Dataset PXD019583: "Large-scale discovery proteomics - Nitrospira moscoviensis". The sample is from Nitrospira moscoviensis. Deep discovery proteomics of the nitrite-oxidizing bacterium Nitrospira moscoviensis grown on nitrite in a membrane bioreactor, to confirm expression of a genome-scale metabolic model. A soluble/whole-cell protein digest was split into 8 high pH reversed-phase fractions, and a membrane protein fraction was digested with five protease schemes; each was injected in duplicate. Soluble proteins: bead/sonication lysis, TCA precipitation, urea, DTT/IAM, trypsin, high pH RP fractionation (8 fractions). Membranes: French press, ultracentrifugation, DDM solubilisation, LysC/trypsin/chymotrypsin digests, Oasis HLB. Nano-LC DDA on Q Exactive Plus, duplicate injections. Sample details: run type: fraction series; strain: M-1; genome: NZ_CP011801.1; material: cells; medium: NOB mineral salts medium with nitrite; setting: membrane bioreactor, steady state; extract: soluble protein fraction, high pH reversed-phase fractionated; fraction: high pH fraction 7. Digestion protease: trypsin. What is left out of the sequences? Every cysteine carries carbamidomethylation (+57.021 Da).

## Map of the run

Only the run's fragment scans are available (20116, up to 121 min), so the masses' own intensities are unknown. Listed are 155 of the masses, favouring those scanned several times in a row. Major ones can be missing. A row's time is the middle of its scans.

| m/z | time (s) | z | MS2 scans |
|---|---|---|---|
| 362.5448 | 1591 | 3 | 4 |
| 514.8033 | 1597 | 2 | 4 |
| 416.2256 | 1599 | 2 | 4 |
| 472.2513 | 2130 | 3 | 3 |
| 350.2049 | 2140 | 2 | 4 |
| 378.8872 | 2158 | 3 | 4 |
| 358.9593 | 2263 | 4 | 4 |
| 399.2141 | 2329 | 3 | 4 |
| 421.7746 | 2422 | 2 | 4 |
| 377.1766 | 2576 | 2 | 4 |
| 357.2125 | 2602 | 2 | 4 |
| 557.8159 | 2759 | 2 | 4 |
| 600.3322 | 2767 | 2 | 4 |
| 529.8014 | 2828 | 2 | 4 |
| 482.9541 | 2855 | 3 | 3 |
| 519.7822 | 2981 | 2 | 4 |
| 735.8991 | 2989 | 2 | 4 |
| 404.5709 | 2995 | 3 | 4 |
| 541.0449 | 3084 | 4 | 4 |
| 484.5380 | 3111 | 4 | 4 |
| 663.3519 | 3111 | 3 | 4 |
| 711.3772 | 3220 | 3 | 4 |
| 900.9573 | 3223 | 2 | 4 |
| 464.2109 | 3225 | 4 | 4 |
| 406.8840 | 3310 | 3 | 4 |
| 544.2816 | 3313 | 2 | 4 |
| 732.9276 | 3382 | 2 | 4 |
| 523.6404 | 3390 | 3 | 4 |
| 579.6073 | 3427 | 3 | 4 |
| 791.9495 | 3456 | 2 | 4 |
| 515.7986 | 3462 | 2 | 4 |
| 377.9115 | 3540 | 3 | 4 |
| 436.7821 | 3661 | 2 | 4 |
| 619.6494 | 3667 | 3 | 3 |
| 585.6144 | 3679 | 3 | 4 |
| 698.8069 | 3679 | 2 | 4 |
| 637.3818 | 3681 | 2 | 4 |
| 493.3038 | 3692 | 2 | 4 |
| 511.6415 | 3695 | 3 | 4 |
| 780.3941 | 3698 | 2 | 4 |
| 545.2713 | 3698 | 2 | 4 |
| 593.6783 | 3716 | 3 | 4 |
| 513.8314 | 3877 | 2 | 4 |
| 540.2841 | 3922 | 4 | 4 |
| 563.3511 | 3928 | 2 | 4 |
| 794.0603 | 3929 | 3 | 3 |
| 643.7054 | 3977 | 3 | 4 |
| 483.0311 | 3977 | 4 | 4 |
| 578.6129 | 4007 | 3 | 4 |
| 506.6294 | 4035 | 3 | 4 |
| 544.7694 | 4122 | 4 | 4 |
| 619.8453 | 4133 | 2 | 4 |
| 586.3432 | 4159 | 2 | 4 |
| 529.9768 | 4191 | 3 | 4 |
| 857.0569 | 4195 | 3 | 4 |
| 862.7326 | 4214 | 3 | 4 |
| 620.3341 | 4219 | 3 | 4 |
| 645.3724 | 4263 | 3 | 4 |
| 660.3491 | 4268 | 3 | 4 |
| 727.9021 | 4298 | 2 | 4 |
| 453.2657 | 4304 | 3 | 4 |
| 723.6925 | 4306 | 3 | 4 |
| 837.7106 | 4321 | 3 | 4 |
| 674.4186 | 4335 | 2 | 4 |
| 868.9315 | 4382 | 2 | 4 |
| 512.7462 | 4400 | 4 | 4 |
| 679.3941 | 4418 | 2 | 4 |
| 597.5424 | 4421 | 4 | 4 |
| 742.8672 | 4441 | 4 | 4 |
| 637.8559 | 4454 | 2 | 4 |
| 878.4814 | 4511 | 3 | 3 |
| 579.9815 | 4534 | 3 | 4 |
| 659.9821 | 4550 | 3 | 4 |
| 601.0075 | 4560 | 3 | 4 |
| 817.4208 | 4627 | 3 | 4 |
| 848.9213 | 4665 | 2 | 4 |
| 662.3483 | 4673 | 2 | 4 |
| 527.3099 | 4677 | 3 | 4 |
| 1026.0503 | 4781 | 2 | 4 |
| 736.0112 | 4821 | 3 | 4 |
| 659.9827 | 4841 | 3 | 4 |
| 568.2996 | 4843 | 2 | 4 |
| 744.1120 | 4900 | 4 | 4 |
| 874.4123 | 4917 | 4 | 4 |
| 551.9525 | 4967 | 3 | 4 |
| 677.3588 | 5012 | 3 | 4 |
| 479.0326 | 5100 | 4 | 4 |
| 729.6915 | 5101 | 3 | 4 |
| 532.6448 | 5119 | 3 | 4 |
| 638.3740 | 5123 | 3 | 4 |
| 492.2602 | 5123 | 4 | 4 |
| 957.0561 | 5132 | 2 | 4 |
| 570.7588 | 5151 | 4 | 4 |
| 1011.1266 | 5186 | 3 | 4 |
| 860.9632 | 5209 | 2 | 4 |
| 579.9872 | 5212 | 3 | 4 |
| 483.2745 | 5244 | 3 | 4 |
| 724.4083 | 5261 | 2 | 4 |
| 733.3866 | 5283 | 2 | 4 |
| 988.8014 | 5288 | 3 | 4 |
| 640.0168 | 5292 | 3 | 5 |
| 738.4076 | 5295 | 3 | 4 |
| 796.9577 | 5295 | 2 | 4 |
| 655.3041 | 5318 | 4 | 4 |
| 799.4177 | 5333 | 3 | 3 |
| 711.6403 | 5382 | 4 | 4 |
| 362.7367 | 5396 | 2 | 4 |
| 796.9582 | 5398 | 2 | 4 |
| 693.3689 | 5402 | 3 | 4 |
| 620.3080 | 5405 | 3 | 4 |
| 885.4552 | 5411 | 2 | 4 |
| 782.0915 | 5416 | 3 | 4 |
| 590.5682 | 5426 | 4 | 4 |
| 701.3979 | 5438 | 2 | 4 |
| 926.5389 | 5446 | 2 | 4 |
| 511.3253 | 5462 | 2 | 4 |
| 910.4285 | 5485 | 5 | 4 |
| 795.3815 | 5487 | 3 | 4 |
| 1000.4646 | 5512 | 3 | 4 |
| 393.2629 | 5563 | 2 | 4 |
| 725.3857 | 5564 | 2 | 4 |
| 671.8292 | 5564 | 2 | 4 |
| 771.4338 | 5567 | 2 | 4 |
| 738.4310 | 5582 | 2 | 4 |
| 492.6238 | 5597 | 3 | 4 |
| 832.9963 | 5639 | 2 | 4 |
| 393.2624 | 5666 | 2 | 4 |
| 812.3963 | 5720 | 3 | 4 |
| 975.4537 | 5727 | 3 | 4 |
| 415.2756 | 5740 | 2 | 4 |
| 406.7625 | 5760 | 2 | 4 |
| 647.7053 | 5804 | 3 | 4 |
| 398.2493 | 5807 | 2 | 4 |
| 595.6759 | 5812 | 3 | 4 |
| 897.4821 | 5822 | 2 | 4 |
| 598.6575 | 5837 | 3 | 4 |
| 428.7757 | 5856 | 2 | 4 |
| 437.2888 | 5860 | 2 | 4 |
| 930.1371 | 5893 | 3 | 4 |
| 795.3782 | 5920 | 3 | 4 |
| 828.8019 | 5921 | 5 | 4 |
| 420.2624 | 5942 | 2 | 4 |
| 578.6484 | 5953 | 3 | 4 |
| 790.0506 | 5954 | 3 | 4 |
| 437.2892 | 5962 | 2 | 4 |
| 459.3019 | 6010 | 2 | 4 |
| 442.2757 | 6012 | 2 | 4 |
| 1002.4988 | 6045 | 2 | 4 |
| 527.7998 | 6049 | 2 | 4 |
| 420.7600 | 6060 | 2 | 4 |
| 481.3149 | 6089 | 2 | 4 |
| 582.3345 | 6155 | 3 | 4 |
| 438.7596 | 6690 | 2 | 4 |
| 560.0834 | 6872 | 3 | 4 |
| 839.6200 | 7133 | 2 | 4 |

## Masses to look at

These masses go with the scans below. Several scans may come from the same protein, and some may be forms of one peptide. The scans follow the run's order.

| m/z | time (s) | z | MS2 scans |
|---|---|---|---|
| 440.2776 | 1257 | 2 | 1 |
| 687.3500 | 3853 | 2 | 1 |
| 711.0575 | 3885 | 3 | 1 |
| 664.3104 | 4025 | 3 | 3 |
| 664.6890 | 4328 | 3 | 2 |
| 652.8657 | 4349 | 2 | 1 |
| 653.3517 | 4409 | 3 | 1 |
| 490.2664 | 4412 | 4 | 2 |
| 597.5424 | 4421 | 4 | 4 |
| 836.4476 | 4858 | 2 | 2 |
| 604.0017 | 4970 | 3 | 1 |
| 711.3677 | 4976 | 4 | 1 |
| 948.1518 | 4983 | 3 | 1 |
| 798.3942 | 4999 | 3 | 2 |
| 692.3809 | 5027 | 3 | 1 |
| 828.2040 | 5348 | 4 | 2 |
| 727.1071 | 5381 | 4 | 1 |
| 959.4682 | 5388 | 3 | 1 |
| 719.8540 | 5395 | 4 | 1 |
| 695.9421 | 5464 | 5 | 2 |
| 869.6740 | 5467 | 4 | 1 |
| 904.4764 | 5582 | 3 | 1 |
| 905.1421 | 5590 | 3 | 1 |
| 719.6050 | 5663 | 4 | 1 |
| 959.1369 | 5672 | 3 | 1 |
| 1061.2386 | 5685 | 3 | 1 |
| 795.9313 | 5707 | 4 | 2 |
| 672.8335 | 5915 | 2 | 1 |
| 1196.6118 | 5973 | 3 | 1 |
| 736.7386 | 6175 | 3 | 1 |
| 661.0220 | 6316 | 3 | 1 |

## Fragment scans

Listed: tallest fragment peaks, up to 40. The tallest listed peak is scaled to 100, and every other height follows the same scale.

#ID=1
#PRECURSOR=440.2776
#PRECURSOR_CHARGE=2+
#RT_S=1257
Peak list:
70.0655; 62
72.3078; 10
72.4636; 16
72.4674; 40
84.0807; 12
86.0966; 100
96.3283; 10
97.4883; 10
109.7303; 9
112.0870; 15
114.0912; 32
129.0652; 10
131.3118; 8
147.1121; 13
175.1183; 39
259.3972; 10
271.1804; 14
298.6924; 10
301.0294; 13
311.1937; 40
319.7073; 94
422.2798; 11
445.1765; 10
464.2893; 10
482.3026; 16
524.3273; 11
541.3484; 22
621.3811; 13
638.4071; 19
Best candidate: AGLPPLRR
How sure: 0.80
Not ruled out: none found
Peak labels:
  175.12 y1
  271.18 y4^2
  638.41 y5
  319.71 y5^2
  129.07 b2
  524.33 y4-NH3
  621.38 y5-NH3
  311.19 y5-NH3^2
  70.07 immonium P
  86.10 immonium L/I
  112.09 immonium R-NH3

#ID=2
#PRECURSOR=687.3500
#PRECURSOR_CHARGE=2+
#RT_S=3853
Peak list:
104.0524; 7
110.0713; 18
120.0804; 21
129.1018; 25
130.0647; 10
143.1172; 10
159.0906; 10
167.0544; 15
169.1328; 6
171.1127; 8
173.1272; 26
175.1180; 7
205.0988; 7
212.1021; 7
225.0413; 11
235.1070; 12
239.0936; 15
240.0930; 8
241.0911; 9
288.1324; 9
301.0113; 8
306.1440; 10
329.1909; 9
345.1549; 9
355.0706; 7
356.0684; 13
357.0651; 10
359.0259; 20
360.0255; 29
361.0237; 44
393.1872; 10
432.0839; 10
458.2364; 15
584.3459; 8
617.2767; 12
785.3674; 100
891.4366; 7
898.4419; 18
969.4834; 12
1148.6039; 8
Best candidate: GLSFALPAGCAPGR
How sure: 0.99
Not ruled out: none found
Peak labels:
  175.12 y1
  329.19 y3
  617.28 y6
  785.37 y8
  393.19 y8^2
  898.44 y9
  969.48 y10
  171.11 b2
  458.24 b5-H2O
  143.12 a2
  288.13 internal-SFA-H2O
  306.14 internal-SFA
  120.08 immonium F

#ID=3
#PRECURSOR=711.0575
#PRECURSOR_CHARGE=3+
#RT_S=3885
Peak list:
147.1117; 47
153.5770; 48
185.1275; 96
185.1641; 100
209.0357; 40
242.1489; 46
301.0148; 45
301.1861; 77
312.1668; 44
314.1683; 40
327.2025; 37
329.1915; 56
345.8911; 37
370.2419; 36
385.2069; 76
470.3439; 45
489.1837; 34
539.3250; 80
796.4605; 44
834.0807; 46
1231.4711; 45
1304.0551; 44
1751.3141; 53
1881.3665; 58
Best candidate: IAAELISGGGLSHQGTVPLPGR isolated at M+1
How sure: 0.60
Not ruled out: none found
Peak labels:
  329.19 y3
  539.33 y5
  796.46 y8
  185.13 b2
  385.21 b4
  312.17 y3-NH3
  314.17 internal-AEL

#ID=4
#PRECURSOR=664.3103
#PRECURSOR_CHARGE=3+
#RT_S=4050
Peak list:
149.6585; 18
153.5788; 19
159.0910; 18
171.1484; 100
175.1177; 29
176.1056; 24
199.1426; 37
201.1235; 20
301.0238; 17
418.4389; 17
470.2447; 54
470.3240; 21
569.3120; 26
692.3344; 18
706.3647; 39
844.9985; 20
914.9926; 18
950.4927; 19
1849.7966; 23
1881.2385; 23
Best candidate: no reliable match

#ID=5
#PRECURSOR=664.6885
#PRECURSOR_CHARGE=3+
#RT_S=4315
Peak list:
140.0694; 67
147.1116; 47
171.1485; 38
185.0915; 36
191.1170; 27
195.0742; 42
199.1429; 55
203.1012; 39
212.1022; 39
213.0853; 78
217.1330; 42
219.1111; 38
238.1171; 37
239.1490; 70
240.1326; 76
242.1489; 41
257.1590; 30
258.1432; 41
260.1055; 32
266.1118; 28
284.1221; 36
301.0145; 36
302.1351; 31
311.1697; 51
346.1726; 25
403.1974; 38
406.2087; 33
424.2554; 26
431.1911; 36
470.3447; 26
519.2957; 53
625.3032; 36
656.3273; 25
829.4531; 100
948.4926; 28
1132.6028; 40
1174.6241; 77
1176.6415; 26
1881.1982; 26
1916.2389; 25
Best candidate: ETAFLQKPFTPNVLMQK
How sure: 0.90
Not ruled out: none found
Peak labels:
  147.11 y1
  406.21 y3
  519.30 y4
  829.45 y7
  1174.62 y10
  302.14 b3
  257.16 y2-H2O
  258.14 y2-NH3
  213.09 b2-H2O
  284.12 b3-H2O
  431.19 b4-H2O
  203.10 a2
  311.17 internal-PNV
  346.17 internal-PFT
  424.26 internal-PNVL

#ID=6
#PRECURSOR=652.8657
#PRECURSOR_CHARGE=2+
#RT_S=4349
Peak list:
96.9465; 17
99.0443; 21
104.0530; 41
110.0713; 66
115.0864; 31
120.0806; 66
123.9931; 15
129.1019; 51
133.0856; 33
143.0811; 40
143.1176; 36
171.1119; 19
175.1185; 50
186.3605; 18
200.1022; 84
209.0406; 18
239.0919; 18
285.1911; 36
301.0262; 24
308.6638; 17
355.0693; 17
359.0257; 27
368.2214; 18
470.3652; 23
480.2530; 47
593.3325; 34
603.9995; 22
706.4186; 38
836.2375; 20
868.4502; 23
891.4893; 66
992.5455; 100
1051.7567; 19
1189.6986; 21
Best candidate: AAGLTGQLLAFSR
How sure: 0.99
Not ruled out: none found
Peak labels:
  175.12 y1
  480.25 y4
  593.33 y5
  706.42 y6
  891.49 y8
  992.55 y9
  143.08 b2
  200.10 b3
  115.09 a2
  143.12 internal-GL-CO
  171.11 internal-GL
  120.08 immonium F

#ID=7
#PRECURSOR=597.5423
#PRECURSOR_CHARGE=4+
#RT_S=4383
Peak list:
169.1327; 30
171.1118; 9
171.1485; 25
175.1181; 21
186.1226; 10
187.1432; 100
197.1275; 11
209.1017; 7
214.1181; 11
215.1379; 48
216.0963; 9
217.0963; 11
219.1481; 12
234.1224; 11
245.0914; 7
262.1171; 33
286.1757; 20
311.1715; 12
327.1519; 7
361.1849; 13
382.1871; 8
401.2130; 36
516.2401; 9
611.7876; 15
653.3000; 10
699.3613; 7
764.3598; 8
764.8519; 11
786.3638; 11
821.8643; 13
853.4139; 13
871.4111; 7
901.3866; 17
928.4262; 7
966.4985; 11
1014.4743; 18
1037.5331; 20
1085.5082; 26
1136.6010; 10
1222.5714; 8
Best candidate: TLAVFNVDGTFHAIDNTCVHR
How sure: 0.99
Not ruled out: none found
Peak labels:
  175.12 y1
  786.36 y6
  901.39 y7
  1014.47 y8
  1085.51 y9
  1222.57 y10
  611.79 y10^2
  764.36 y13^2
  821.86 y14^2
  871.41 y15^2
  928.43 y16^2
  215.14 b2
  286.18 b3
  197.13 b2-H2O
  187.14 a2
  171.11 internal-AV
  186.12 internal-NV-CO
  209.10 internal-HA
  214.12 internal-NV
  216.10 internal-NT
  234.12 internal-FN-CO
  262.12 internal-FN
  361.18 internal-VFN

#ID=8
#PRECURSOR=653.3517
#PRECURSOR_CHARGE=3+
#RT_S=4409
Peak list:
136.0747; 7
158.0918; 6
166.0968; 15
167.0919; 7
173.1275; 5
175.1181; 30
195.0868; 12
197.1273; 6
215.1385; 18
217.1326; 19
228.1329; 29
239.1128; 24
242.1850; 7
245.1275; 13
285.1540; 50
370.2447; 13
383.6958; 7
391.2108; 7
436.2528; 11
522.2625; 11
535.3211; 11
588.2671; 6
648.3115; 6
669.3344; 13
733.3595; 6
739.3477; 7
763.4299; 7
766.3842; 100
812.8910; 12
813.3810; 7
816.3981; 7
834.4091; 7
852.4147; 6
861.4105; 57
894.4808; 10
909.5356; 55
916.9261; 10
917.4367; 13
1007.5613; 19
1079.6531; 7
Best candidate: ELGHSINTVLKPFFAER
How sure: 0.90
Not ruled out: none found
Peak labels:
  175.12 y1
  522.26 y4
  669.33 y5
  766.38 y6
  383.70 y6^2
  894.48 y7
  1007.56 y8
  852.41 b8
  158.09 y1-NH3
  733.36 b7-H2O
  834.41 b8-H2O
  215.14 a2

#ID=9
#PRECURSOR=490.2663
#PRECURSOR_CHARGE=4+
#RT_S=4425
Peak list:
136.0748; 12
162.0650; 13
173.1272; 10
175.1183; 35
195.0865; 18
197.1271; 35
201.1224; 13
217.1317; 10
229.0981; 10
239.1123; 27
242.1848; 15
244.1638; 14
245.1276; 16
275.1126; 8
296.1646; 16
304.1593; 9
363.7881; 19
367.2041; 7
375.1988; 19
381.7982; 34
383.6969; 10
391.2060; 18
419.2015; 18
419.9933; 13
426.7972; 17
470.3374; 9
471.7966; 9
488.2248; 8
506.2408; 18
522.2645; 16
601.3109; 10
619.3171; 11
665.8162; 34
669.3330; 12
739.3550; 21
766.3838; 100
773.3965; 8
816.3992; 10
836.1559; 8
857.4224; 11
The same neutral mass as scan 8, in a different charge state and at about the same time. Shared peaks include that scan's y1, y4, y5, y6 and y6^2.
Best candidate: ELGHSINTVLKPFFAER
How sure: 0.90
Not ruled out: none found
Peak labels:
  175.12 y1
  304.16 y2
  375.20 y3
  522.26 y4
  669.33 y5
  766.38 y6
  383.70 y6^2
  419.20 b4-H2O
  619.32 b6-H2O

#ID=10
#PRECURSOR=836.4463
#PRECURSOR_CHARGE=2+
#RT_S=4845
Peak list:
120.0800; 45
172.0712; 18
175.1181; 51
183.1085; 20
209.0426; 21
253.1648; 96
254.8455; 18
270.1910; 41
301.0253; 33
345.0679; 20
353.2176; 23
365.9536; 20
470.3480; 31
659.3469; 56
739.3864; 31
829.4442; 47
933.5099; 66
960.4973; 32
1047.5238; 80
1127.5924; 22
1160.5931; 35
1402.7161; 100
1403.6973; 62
Best candidate: GNLNLLSMGLPSAAASR
How sure: 0.90
Not ruled out: none found
Peak labels:
  175.12 y1
  659.35 y7
  829.44 y9
  960.50 y10
  1047.52 y11
  1160.59 y12
  172.07 b2
Likely also present: LRPAWDVAFAAIGER (2+), giving b2 270.19, b6 739.39, y9 933.51, b10 1127.59, y13 1402.72

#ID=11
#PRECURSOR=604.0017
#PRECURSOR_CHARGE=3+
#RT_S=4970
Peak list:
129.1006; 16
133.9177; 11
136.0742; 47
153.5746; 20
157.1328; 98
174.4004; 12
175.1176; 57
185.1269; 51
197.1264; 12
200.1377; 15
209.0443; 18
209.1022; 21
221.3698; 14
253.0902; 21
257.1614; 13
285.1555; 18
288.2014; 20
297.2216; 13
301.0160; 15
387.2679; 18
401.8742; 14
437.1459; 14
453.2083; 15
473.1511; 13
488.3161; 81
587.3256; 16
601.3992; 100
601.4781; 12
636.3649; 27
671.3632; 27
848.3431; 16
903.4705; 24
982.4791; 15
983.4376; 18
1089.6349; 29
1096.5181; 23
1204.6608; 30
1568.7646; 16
Best candidate: LAGGVAHDFNNLLTVIR
How sure: 0.99
Not ruled out: none found
Peak labels:
  175.12 y1
  288.20 y2
  387.27 y3
  488.32 y4
  601.40 y5
  1089.63 y9
  1204.66 y10
  671.36 y11^2
  185.13 b2
  1096.52 b11
  157.13 a2
  209.10 internal-AH
  253.09 internal-HD
  285.16 internal-AGGV

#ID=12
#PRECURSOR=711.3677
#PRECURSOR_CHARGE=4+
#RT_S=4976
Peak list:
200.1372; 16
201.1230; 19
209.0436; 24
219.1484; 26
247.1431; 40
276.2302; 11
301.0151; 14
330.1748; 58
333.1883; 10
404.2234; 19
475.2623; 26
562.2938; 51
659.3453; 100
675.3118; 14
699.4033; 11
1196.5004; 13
Best candidate: VFVDSDLEHKGNLNLLSMGLPSAAASR isolated at M+1
How sure: 0.60
Not ruled out: none found
Peak labels:
  333.19 y3
  404.22 y4
  475.26 y5
  562.29 y6
  659.35 y7
  330.17 y7^2
  247.14 b2
  219.15 a2
  201.12 internal-LS

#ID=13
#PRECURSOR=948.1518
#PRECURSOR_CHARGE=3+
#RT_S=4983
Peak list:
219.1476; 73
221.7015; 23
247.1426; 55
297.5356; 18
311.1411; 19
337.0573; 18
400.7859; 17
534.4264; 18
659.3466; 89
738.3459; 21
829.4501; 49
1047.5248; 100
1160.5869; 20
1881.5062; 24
Best candidate: VFVDSDLEHKGNLNLLSMGLPSAAASR isolated at M+1
How sure: 0.50
Not ruled out: none found
Peak labels:
  659.35 y7
  829.45 y9
  1047.52 y11
  1160.59 y12
  247.14 b2
  219.15 a2

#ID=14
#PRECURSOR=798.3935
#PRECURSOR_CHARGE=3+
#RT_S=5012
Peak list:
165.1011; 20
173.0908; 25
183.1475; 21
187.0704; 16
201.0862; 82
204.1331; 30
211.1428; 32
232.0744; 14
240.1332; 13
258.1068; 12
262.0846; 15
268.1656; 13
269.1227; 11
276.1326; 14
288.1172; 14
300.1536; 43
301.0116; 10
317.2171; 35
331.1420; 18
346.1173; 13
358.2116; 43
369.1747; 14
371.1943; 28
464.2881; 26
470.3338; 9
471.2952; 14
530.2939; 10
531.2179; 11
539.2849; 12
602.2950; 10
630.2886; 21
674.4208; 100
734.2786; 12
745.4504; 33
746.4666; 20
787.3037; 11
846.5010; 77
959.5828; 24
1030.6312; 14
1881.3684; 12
Best candidate: AEVACVTCGQTGEAITAPLFLGK
How sure: 0.99
Not ruled out: none found
Peak labels:
  204.13 y2
  317.22 y3
  464.29 y4
  674.42 y6
  745.45 y7
  846.50 y8
  959.58 y9
  1030.63 y10
  201.09 b2
  300.15 b3
  371.19 b4
  531.22 b5
  630.29 b6
  471.30 y9-H2O^2
  173.09 a2
  602.30 a6
  183.15 internal-PL-CO
  187.07 internal-GE
  211.14 internal-PL
  232.07 internal-AC
  258.11 internal-GEA
  262.08 internal-TC
  288.12 internal-TGE
  331.14 internal-VAC
  346.12 internal-CGQ
  358.21 internal-PLF

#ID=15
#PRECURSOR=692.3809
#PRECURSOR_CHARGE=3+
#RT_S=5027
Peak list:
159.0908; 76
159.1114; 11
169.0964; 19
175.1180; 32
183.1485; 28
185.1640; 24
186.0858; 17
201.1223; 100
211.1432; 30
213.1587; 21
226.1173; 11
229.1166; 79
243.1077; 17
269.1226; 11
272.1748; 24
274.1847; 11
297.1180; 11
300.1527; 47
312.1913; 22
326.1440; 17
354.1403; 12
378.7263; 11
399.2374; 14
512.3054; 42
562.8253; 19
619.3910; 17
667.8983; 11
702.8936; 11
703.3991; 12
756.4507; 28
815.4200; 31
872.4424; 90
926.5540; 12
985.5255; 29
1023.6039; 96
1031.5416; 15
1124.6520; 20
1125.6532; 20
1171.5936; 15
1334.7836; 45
Best candidate: DIAAGGQGAPLTPAVHALLFR
How sure: 0.90
Not ruled out: none found
Peak labels:
  175.12 y1
  619.39 y5
  756.45 y6
  378.73 y6^2
  926.55 y8
  1023.60 y9
  512.31 y9^2
  1124.65 y10
  562.83 y10^2
  1334.78 y12
  667.90 y12^2
  229.12 b2
  300.15 b3
  201.12 a2
  169.10 internal-AP
  183.15 internal-PL-CO
  186.09 internal-GQ
  211.14 internal-PL
  226.12 internal-GAP
  243.11 internal-GGQ
  312.19 internal-PLT
  1125.65 y10 isotope
Likely also present: LVWLGPSLDEVR (2+), giving b2 213.16, y2 274.18, b3 399.24, y7 815.42, y8 872.44, y9 985.53

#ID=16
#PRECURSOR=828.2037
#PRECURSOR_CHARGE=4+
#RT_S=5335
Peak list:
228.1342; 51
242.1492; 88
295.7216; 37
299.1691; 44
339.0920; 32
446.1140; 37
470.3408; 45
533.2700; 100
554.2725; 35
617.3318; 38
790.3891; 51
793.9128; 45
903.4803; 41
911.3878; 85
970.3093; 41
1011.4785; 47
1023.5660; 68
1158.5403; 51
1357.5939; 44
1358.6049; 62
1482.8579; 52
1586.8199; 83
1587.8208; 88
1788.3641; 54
Best candidate: LQGIFQVRPDILTQIPSKEELLAEADEKK isolated at M+1
How sure: 0.55
Not ruled out: none found
Peak labels:
  790.39 y7
  903.48 y8
  1586.82 y14
  793.91 y14^2
  242.15 b2
  299.17 b3
  1587.82 y14 isotope

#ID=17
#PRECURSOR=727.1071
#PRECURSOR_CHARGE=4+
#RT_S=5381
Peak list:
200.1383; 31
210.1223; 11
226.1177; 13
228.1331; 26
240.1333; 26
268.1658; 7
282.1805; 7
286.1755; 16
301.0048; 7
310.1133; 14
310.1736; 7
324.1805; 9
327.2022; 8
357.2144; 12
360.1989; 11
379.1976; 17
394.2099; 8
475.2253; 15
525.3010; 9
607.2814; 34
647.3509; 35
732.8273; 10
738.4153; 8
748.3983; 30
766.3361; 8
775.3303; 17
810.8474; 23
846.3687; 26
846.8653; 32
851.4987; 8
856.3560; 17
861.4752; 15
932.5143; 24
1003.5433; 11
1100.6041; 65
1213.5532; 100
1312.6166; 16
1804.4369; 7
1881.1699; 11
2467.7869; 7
Best candidate: N[Deamidated]GHGGGTAQHPGFSWGAAIPAAITPEFVR isolated at M+1
How sure: 0.90
Not ruled out: none found
Peak labels:
  647.35 y5
  324.18 y5^2
  748.40 y6
  861.48 y7
  932.51 y8
  1003.54 y9
  1100.60 y10
  310.11 b3
  775.33 b16^2
  810.85 b17^2
  846.37 b18^2
  766.34 b16-H2O^2
  240.13 internal-PAA
  268.17 internal-AIT-H2O
  282.18 internal-AIP
  286.18 internal-AIT
  357.21 internal-AAIT
  846.87 b18^2 isotope

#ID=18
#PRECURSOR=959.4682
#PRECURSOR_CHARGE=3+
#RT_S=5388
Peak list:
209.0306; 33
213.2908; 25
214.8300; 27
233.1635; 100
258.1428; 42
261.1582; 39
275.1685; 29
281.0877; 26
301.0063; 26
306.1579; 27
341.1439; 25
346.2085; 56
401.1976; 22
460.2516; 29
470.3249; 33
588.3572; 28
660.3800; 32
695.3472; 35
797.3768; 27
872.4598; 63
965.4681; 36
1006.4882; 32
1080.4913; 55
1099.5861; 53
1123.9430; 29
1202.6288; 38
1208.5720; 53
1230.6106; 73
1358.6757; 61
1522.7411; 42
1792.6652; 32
Best candidate: IFATARPDQVMQYFKDDATAFNAQK
How sure: 0.99
Not ruled out: none found
Peak labels:
  275.17 y2
  346.21 y3
  460.25 y4
  965.47 y9
  1080.49 y10
  1208.57 y11
  261.16 b2
  660.38 b6
  872.46 b8
  1099.59 b10
  1230.61 b11
  1358.68 b12
  258.14 y2-NH3
  233.16 a2
  1202.63 a11
  341.14 internal-PDQ

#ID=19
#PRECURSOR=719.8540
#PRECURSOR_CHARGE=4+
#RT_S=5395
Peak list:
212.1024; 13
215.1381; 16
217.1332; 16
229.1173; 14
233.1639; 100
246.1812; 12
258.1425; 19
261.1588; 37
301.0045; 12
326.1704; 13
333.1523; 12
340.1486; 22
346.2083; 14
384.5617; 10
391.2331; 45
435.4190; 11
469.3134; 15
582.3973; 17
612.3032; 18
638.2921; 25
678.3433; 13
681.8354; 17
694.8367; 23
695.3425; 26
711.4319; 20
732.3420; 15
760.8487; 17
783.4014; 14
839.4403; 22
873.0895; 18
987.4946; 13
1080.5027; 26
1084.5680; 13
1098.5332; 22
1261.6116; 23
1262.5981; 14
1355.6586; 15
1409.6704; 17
Same neutral mass as scan 18, at another charge and at about the same time. Shared peaks include that scan's b2, y3 and y10.
Best candidate: IFATARPDQVMQYFKDDATAFNAQK
How sure: 0.60
Not ruled out: none found
Peak labels:
  346.21 y3
  1080.50 y10
  1355.66 y12
  678.34 y12^2
  261.16 b2
  258.14 y2-NH3
  233.16 a2

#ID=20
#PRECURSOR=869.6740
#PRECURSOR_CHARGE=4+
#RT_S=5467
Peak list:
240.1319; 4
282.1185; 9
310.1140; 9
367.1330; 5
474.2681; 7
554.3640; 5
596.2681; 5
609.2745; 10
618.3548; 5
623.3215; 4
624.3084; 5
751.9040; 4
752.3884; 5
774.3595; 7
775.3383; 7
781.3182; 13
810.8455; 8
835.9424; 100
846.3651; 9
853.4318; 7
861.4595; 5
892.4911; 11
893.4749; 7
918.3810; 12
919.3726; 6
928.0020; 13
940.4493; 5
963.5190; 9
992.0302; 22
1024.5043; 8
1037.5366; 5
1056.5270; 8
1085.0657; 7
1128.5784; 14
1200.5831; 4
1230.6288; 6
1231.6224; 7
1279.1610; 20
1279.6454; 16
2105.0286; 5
Best candidate: N[Deamidated]GHGGGTAQHPGFSWGAAIPAAITPEFVRDEVAR isolated at M+1
How sure: 0.90
Not ruled out: none found
Peak labels:
  474.27 y4
  751.90 y13^2
  835.94 y15^2
  892.49 y16^2
  928.00 y17^2
  963.52 y18^2
  992.03 y19^2
  1085.07 y20^2
  1128.58 y21^2
  1230.63 y23^2
  1279.16 y24^2
  310.11 b3
  367.13 b4
  781.32 b9
  918.38 b10
  775.34 b16^2
  810.85 b17^2
  846.37 b18^2
  1200.58 y10-NH3
  282.12 a3
  240.13 internal-PAA

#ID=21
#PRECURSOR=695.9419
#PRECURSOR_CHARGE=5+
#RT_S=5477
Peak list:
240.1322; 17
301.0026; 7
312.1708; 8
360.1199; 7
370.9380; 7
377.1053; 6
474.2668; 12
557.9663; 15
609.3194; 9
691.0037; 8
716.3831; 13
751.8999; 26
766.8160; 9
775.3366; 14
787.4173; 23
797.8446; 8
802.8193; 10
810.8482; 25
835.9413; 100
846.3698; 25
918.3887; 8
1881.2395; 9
Best candidate: N[Deamidated]GHGGGTAQHPGFSWGAAIPAAITPEFVRDEVAR isolated at M+1
How sure: 0.85
Not ruled out: none found
Peak labels:
  474.27 y4
  609.32 y10^2
  716.38 y12^2
  751.90 y13^2
  787.42 y14^2
  835.94 y15^2
  918.39 b10
  775.34 b16^2
  810.85 b17^2
  846.37 b18^2
  766.82 b16-NH3^2
  240.13 internal-PAA

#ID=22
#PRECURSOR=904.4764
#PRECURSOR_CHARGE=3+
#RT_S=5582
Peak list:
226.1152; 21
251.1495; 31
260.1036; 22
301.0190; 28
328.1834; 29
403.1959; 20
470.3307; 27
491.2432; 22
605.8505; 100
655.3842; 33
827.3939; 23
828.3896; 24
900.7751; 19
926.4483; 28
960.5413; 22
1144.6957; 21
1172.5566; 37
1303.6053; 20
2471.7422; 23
Best candidate: HLGPIHLLLTDVVMPQMSGPEVAEK
How sure: 0.90
Not ruled out: none found
Peak labels:
  1172.56 y11
  1303.61 y12
  251.15 b2
  328.18 b6^2
  605.85 b11^2
  655.38 b12^2
  260.10 internal-QM

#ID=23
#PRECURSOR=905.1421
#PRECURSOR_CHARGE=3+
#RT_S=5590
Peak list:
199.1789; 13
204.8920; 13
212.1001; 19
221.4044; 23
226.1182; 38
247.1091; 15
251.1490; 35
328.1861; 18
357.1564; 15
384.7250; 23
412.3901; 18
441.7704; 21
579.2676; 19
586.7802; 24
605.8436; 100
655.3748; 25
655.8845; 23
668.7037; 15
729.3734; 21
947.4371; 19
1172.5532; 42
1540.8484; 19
Best candidate: HLGPIHLLLTDVVMPQMSGPEVAEK isolated at M+2
How sure: 0.90
Not ruled out: none found
Peak labels:
  729.37 y7
  947.44 y9
  1172.55 y11
  586.78 y11^2
  251.15 b2
  655.37 b6
  328.19 b6^2
  384.73 b7^2
  605.84 b11^2
  226.12 internal-PQ
  357.16 internal-MPQ

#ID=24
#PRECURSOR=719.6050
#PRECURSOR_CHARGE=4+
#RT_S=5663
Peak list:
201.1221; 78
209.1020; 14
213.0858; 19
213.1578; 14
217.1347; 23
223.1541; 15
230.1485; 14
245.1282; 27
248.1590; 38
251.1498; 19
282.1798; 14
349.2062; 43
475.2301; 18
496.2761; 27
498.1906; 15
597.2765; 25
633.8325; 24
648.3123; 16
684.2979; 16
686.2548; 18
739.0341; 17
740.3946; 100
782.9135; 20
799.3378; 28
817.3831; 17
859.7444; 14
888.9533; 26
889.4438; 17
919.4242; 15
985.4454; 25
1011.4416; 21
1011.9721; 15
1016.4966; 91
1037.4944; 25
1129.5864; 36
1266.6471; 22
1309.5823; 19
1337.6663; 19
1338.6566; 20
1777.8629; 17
Best candidate: LSVSDTGHGMLPDVQAHIFEPFFTTK isolated at M+1
How sure: 0.98
Not ruled out: none found
Peak labels:
  248.16 y2
  349.21 y3
  496.28 y4
  740.39 y6
  1016.50 y8
  1129.59 y9
  1266.65 y10
  633.83 y10^2
  1337.67 y11
  782.91 y13^2
  888.95 y15^2
  739.03 y19^3
  201.12 b2
  985.45 b10
  230.15 y2-H2O
  282.18 b3-H2O
  209.10 internal-AH
  213.09 internal-PD
  217.13 internal-ML-CO
  223.15 internal-HI-CO
  245.13 internal-ML
  251.15 internal-HI

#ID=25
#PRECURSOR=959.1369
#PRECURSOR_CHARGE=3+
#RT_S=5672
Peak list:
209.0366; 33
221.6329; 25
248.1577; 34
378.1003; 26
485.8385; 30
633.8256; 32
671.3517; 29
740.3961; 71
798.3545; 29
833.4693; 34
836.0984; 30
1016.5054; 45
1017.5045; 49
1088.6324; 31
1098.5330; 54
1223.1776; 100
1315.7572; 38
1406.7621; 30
Best candidate: LSVSDTGHGMLPDVQAHIFEPFFTTK isolated at M+1
How sure: 0.55
Not ruled out: none found
Peak labels:
  248.16 y2
  740.40 y6
  1016.51 y8
  633.83 y10^2
  1098.53 b11
  1017.50 y8 isotope

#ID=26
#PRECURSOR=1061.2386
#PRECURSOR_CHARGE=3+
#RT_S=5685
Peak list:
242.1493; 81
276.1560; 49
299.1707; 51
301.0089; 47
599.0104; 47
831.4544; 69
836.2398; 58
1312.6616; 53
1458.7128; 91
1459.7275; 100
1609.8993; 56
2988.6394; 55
Best candidate: LQGIFQVRPDILTQIPSKEELLAEADEK isolated at M+1
How sure: 0.60
Not ruled out: none found
Peak labels:
  276.16 y2
  242.15 b2
  299.17 b3
  1609.90 b14

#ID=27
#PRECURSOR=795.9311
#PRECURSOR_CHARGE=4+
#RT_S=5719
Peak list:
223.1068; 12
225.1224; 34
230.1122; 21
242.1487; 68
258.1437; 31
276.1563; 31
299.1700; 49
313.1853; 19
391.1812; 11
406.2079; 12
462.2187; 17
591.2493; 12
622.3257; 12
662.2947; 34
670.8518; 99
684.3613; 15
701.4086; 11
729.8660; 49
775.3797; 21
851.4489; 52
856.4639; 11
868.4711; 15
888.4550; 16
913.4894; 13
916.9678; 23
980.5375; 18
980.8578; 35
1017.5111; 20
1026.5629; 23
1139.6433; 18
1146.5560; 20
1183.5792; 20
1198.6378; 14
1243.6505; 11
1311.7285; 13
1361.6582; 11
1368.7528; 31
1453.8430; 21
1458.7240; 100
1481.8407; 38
Best candidate: LQGIFQVRPDILTQIPSKEELLAEADEK
How sure: 0.98
Not ruled out: none found
Peak labels:
  276.16 y2
  391.18 y3
  462.22 y4
  662.29 y6
  775.38 y7
  888.46 y8
  1017.51 y9
  1146.56 y10
  1361.66 y12
  1458.72 y13
  729.87 y13^2
  980.54 y26^3
  242.15 b2
  299.17 b3
  1481.84 b13
  258.14 y2-H2O
  225.12 b2-NH3
  1453.84 a13
  230.11 internal-TQ
  313.19 internal-PSK

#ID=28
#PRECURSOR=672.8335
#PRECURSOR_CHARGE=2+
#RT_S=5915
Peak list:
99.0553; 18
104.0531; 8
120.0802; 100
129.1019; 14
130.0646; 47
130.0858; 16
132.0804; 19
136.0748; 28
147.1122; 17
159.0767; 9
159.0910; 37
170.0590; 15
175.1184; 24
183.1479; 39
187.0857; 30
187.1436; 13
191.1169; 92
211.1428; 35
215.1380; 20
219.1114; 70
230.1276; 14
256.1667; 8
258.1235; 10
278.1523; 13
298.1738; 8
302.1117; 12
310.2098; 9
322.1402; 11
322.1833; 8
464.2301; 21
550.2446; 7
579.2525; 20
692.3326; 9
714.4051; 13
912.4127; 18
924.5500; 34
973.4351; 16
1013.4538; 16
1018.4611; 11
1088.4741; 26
Best candidate: AFLTGYLDWMK
How sure: 0.99
Not ruled out: none found
Peak labels:
  147.11 y1
  278.15 y2
  464.23 y3
  579.25 y4
  692.33 y5
  912.41 y7
  1013.45 y8
  219.11 b2
  129.10 y1-H2O
  130.09 y1-NH3
  191.12 a2
  159.08 internal-TG
  187.14 internal-LT-CO
  215.14 internal-LT
  302.11 internal-DW
  322.14 internal-TGY
  104.05 immonium M
  120.08 immonium F
  136.07 immonium Y
  159.09 immonium W

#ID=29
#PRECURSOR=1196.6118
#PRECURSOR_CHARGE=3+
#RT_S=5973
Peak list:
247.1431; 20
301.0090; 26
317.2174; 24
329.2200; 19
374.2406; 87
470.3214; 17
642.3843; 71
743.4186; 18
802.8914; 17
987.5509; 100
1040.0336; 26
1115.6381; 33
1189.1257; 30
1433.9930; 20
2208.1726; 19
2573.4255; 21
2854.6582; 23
Best candidate: LLFVSGYTDDVGLGAGDQASTYLQKPFTPEVVAK isolated at M+1
How sure: 0.60
Not ruled out: none found
Peak labels:
  317.22 y3
  642.38 y6
  743.42 y7
  987.55 y9
  1115.64 y10
  1040.03 y19^2
  1189.13 y23^2
  374.24 b3
  247.14 internal-FV

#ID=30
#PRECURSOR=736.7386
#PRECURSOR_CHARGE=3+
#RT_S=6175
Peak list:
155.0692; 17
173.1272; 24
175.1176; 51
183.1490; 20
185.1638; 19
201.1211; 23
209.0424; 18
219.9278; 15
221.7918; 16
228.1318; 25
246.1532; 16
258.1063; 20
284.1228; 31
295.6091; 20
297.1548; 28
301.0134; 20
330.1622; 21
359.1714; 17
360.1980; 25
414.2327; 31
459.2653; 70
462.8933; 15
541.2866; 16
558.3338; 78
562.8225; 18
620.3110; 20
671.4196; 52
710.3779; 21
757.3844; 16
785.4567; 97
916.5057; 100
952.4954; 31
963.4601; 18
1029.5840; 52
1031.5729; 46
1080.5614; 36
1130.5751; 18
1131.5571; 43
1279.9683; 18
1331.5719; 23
Best candidate: VKADPAQLEQVLMNLVVNAR
How sure: 0.99
Not ruled out: none found
Peak labels:
  175.12 y1
  246.15 y2
  360.20 y3
  459.27 y4
  558.33 y5
  671.42 y6
  785.46 y7
  916.51 y8
  1029.58 y9
  414.23 b4
  710.38 b7
  952.50 b9
  1080.56 b10
  228.13 internal-QV
  258.11 internal-EQ
  284.12 internal-ADP
  297.15 internal-PAQ
  359.17 internal-LMN

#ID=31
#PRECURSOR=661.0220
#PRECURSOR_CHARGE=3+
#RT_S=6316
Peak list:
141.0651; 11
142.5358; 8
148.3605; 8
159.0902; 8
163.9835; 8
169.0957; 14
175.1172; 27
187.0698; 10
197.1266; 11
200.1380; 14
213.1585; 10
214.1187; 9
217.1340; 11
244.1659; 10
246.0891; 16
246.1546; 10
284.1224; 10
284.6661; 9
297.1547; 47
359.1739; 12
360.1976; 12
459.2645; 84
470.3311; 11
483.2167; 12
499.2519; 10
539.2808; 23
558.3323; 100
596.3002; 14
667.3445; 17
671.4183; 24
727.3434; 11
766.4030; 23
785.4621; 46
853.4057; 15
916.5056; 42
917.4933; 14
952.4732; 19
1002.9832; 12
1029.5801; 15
Against scan 30, this peptide measures about 227.15 Da lighter. Recurring here: that scan's y2, y3, y4, y5, y6, y7, y8 and y9. Moved by the same mass: scan 30's b7 to 483.22 (b5 here), b10 to 853.41 (b8 here).
Best candidate: ADPAQLEQVLMNLVVNAR
How sure: 0.99
Not ruled out: none found
Peak labels:
  175.12 y1
  246.15 y2
  360.20 y3
  459.26 y4
  558.33 y5
  671.42 y6
  785.46 y7
  916.51 y8
  1029.58 y9
  187.07 b2
  284.12 b3
  483.22 b5
  596.30 b6
  853.41 b8
  952.47 b9
  169.10 internal-PA
  213.16 internal-VL
  214.12 internal-VN
  246.09 internal-MN
  297.15 internal-PAQ
  359.17 internal-LMN
  499.25 internal-QLEQ
  539.28 internal-PAQLE

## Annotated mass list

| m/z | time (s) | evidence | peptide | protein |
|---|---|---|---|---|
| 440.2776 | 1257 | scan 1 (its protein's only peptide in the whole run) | AGLPPLRR (uncertain) | thiC, if the peptide is right (rests on one peptide) |
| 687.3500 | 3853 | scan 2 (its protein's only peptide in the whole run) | GLSFALPAGCAPGR | aglA (rests on one peptide) |
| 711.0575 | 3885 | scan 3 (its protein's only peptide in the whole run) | IAAELISGGGLSHQGTVPLPGR isolated at M+1 (uncertain) | uvrA, if the peptide is right (rests on one peptide) |
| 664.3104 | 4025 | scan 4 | unknown | - |
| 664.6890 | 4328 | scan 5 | ETAFLQKPFTPNVLMQK | histidine kinase (A0A0K2GHM6) |
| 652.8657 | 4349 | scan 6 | AAGLTGQLLAFSR | histidine kinase (A0A0K2GHM6) |
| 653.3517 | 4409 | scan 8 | ELGHSINTVLKPFFAER | purC |
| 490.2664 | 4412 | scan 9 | ELGHSINTVLKPFFAER | purC |
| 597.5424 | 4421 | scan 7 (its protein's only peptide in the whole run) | TLAVFNVDGTFHAIDNTCVHR | Dioxygenase, ferredoxin subunit (A0A0K2GC00) (rests on one peptide) |
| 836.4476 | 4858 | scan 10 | GNLNLLSMGLPSAAASR | histidine kinase (A0A0K2GHM6) |
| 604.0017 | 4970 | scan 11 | LAGGVAHDFNNLLTVIR | histidine kinase (A0A0K2GHM6) |
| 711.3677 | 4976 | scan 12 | VFVDSDLEHKGNLNLLSMGLPSAAASR isolated at M+1 (uncertain) | histidine kinase (A0A0K2GHM6), if the peptide is right |
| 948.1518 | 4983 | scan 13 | VFVDSDLEHKGNLNLLSMGLPSAAASR isolated at M+1 (uncertain) | histidine kinase (A0A0K2GHM6), if the peptide is right |
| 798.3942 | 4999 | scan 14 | AEVACVTCGQTGEAITAPLFLGK | Putative Fe(2+)-trafficking protein YggX (A0A0K2GB59) |
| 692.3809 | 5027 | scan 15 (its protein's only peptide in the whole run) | DIAAGGQGAPLTPAVHALLFR | anmK (rests on one peptide) |
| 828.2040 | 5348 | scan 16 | LQGIFQVRPDILTQIPSKEELLAEADEKK isolated at M+1 (uncertain) | DUF4340 domain-containing protein (A0A0K2G9H5), if the peptide is right |
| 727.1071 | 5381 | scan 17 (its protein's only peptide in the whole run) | N[Deamidated]GHGGGTAQHPGFSWGAAIPAAITPEFVR isolated at M+1 | thiC (rests on one peptide) |
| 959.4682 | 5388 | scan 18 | IFATARPDQVMQYFKDDATAFNAQK | purC |
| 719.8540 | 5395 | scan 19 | IFATARPDQVMQYFKDDATAFNAQK (uncertain) | purC, if the peptide is right |
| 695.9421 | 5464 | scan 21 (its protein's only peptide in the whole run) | N[Deamidated]GHGGGTAQHPGFSWGAAIPAAITPEFVRDEVAR isolated at M+1 | thiC (rests on one peptide) |
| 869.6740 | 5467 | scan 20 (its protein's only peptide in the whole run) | N[Deamidated]GHGGGTAQHPGFSWGAAIPAAITPEFVRDEVAR isolated at M+1 | thiC (rests on one peptide) |
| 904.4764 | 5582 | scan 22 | HLGPIHLLLTDVVMPQMSGPEVAEK | histidine kinase (A0A0K2GHM6) |
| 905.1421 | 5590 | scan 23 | HLGPIHLLLTDVVMPQMSGPEVAEK isolated at M+2 | histidine kinase (A0A0K2GHM6) |
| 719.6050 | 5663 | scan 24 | LSVSDTGHGMLPDVQAHIFEPFFTTK isolated at M+1 | histidine kinase (A0A0K2G6M1) |
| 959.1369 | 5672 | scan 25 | LSVSDTGHGMLPDVQAHIFEPFFTTK isolated at M+1 (uncertain) | histidine kinase (A0A0K2G6M1), if the peptide is right |
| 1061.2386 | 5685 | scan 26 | LQGIFQVRPDILTQIPSKEELLAEADEK isolated at M+1 (uncertain) | DUF4340 domain-containing protein (A0A0K2G9H5), if the peptide is right |
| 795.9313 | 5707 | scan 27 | LQGIFQVRPDILTQIPSKEELLAEADEK | DUF4340 domain-containing protein (A0A0K2G9H5) |
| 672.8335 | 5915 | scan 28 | AFLTGYLDWMK | histidine kinase (A0A0K2GHM6) |
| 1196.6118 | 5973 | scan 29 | LLFVSGYTDDVGLGAGDQASTYLQKPFTPEVVAK isolated at M+1 (uncertain) | histidine kinase (A0A0K2G6M1), if the peptide is right |
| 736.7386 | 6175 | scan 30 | VKADPAQLEQVLMNLVVNAR | histidine kinase (A0A0K2G6M1) |
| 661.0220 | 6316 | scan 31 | ADPAQLEQVLMNLVVNAR | histidine kinase (A0A0K2G6M1) |

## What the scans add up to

- Scans 5, 6, 10, 11, 22, 23 and 28: 6 peptides of histidine kinase (NITMOv2_4074, A0A0K2GHM6). These scans cover residues 90-100, 232-248, 665-681, 711-723, 954-978 and 1007-1023 of its 1034 residues. Scans 12 and 13 may belong here too.
- Scans 8, 9 and 18: 2 peptides of Phosphoribosylaminoimidazole-succinocarboxamide synthase (purC, A0A0K2G9W0). These scans cover residues 16-40 and 154-170 of its 235 residues. Scan 19 may belong here too.
- Scans 17, 20 and 21: 2 peptides of Phosphomethylpyrimidine synthase (thiC, A0A0K2G9W3). These scans cover residues 179-212 of its 635 residues. Scan 1 may belong here too.
- Scans 24, 30 and 31: 3 peptides of histidine kinase (NITMOv2_0153, A0A0K2G6M1). These scans cover residues 257-276 and 313-338 of its 544 residues. Scans 25 and 29 may belong here too.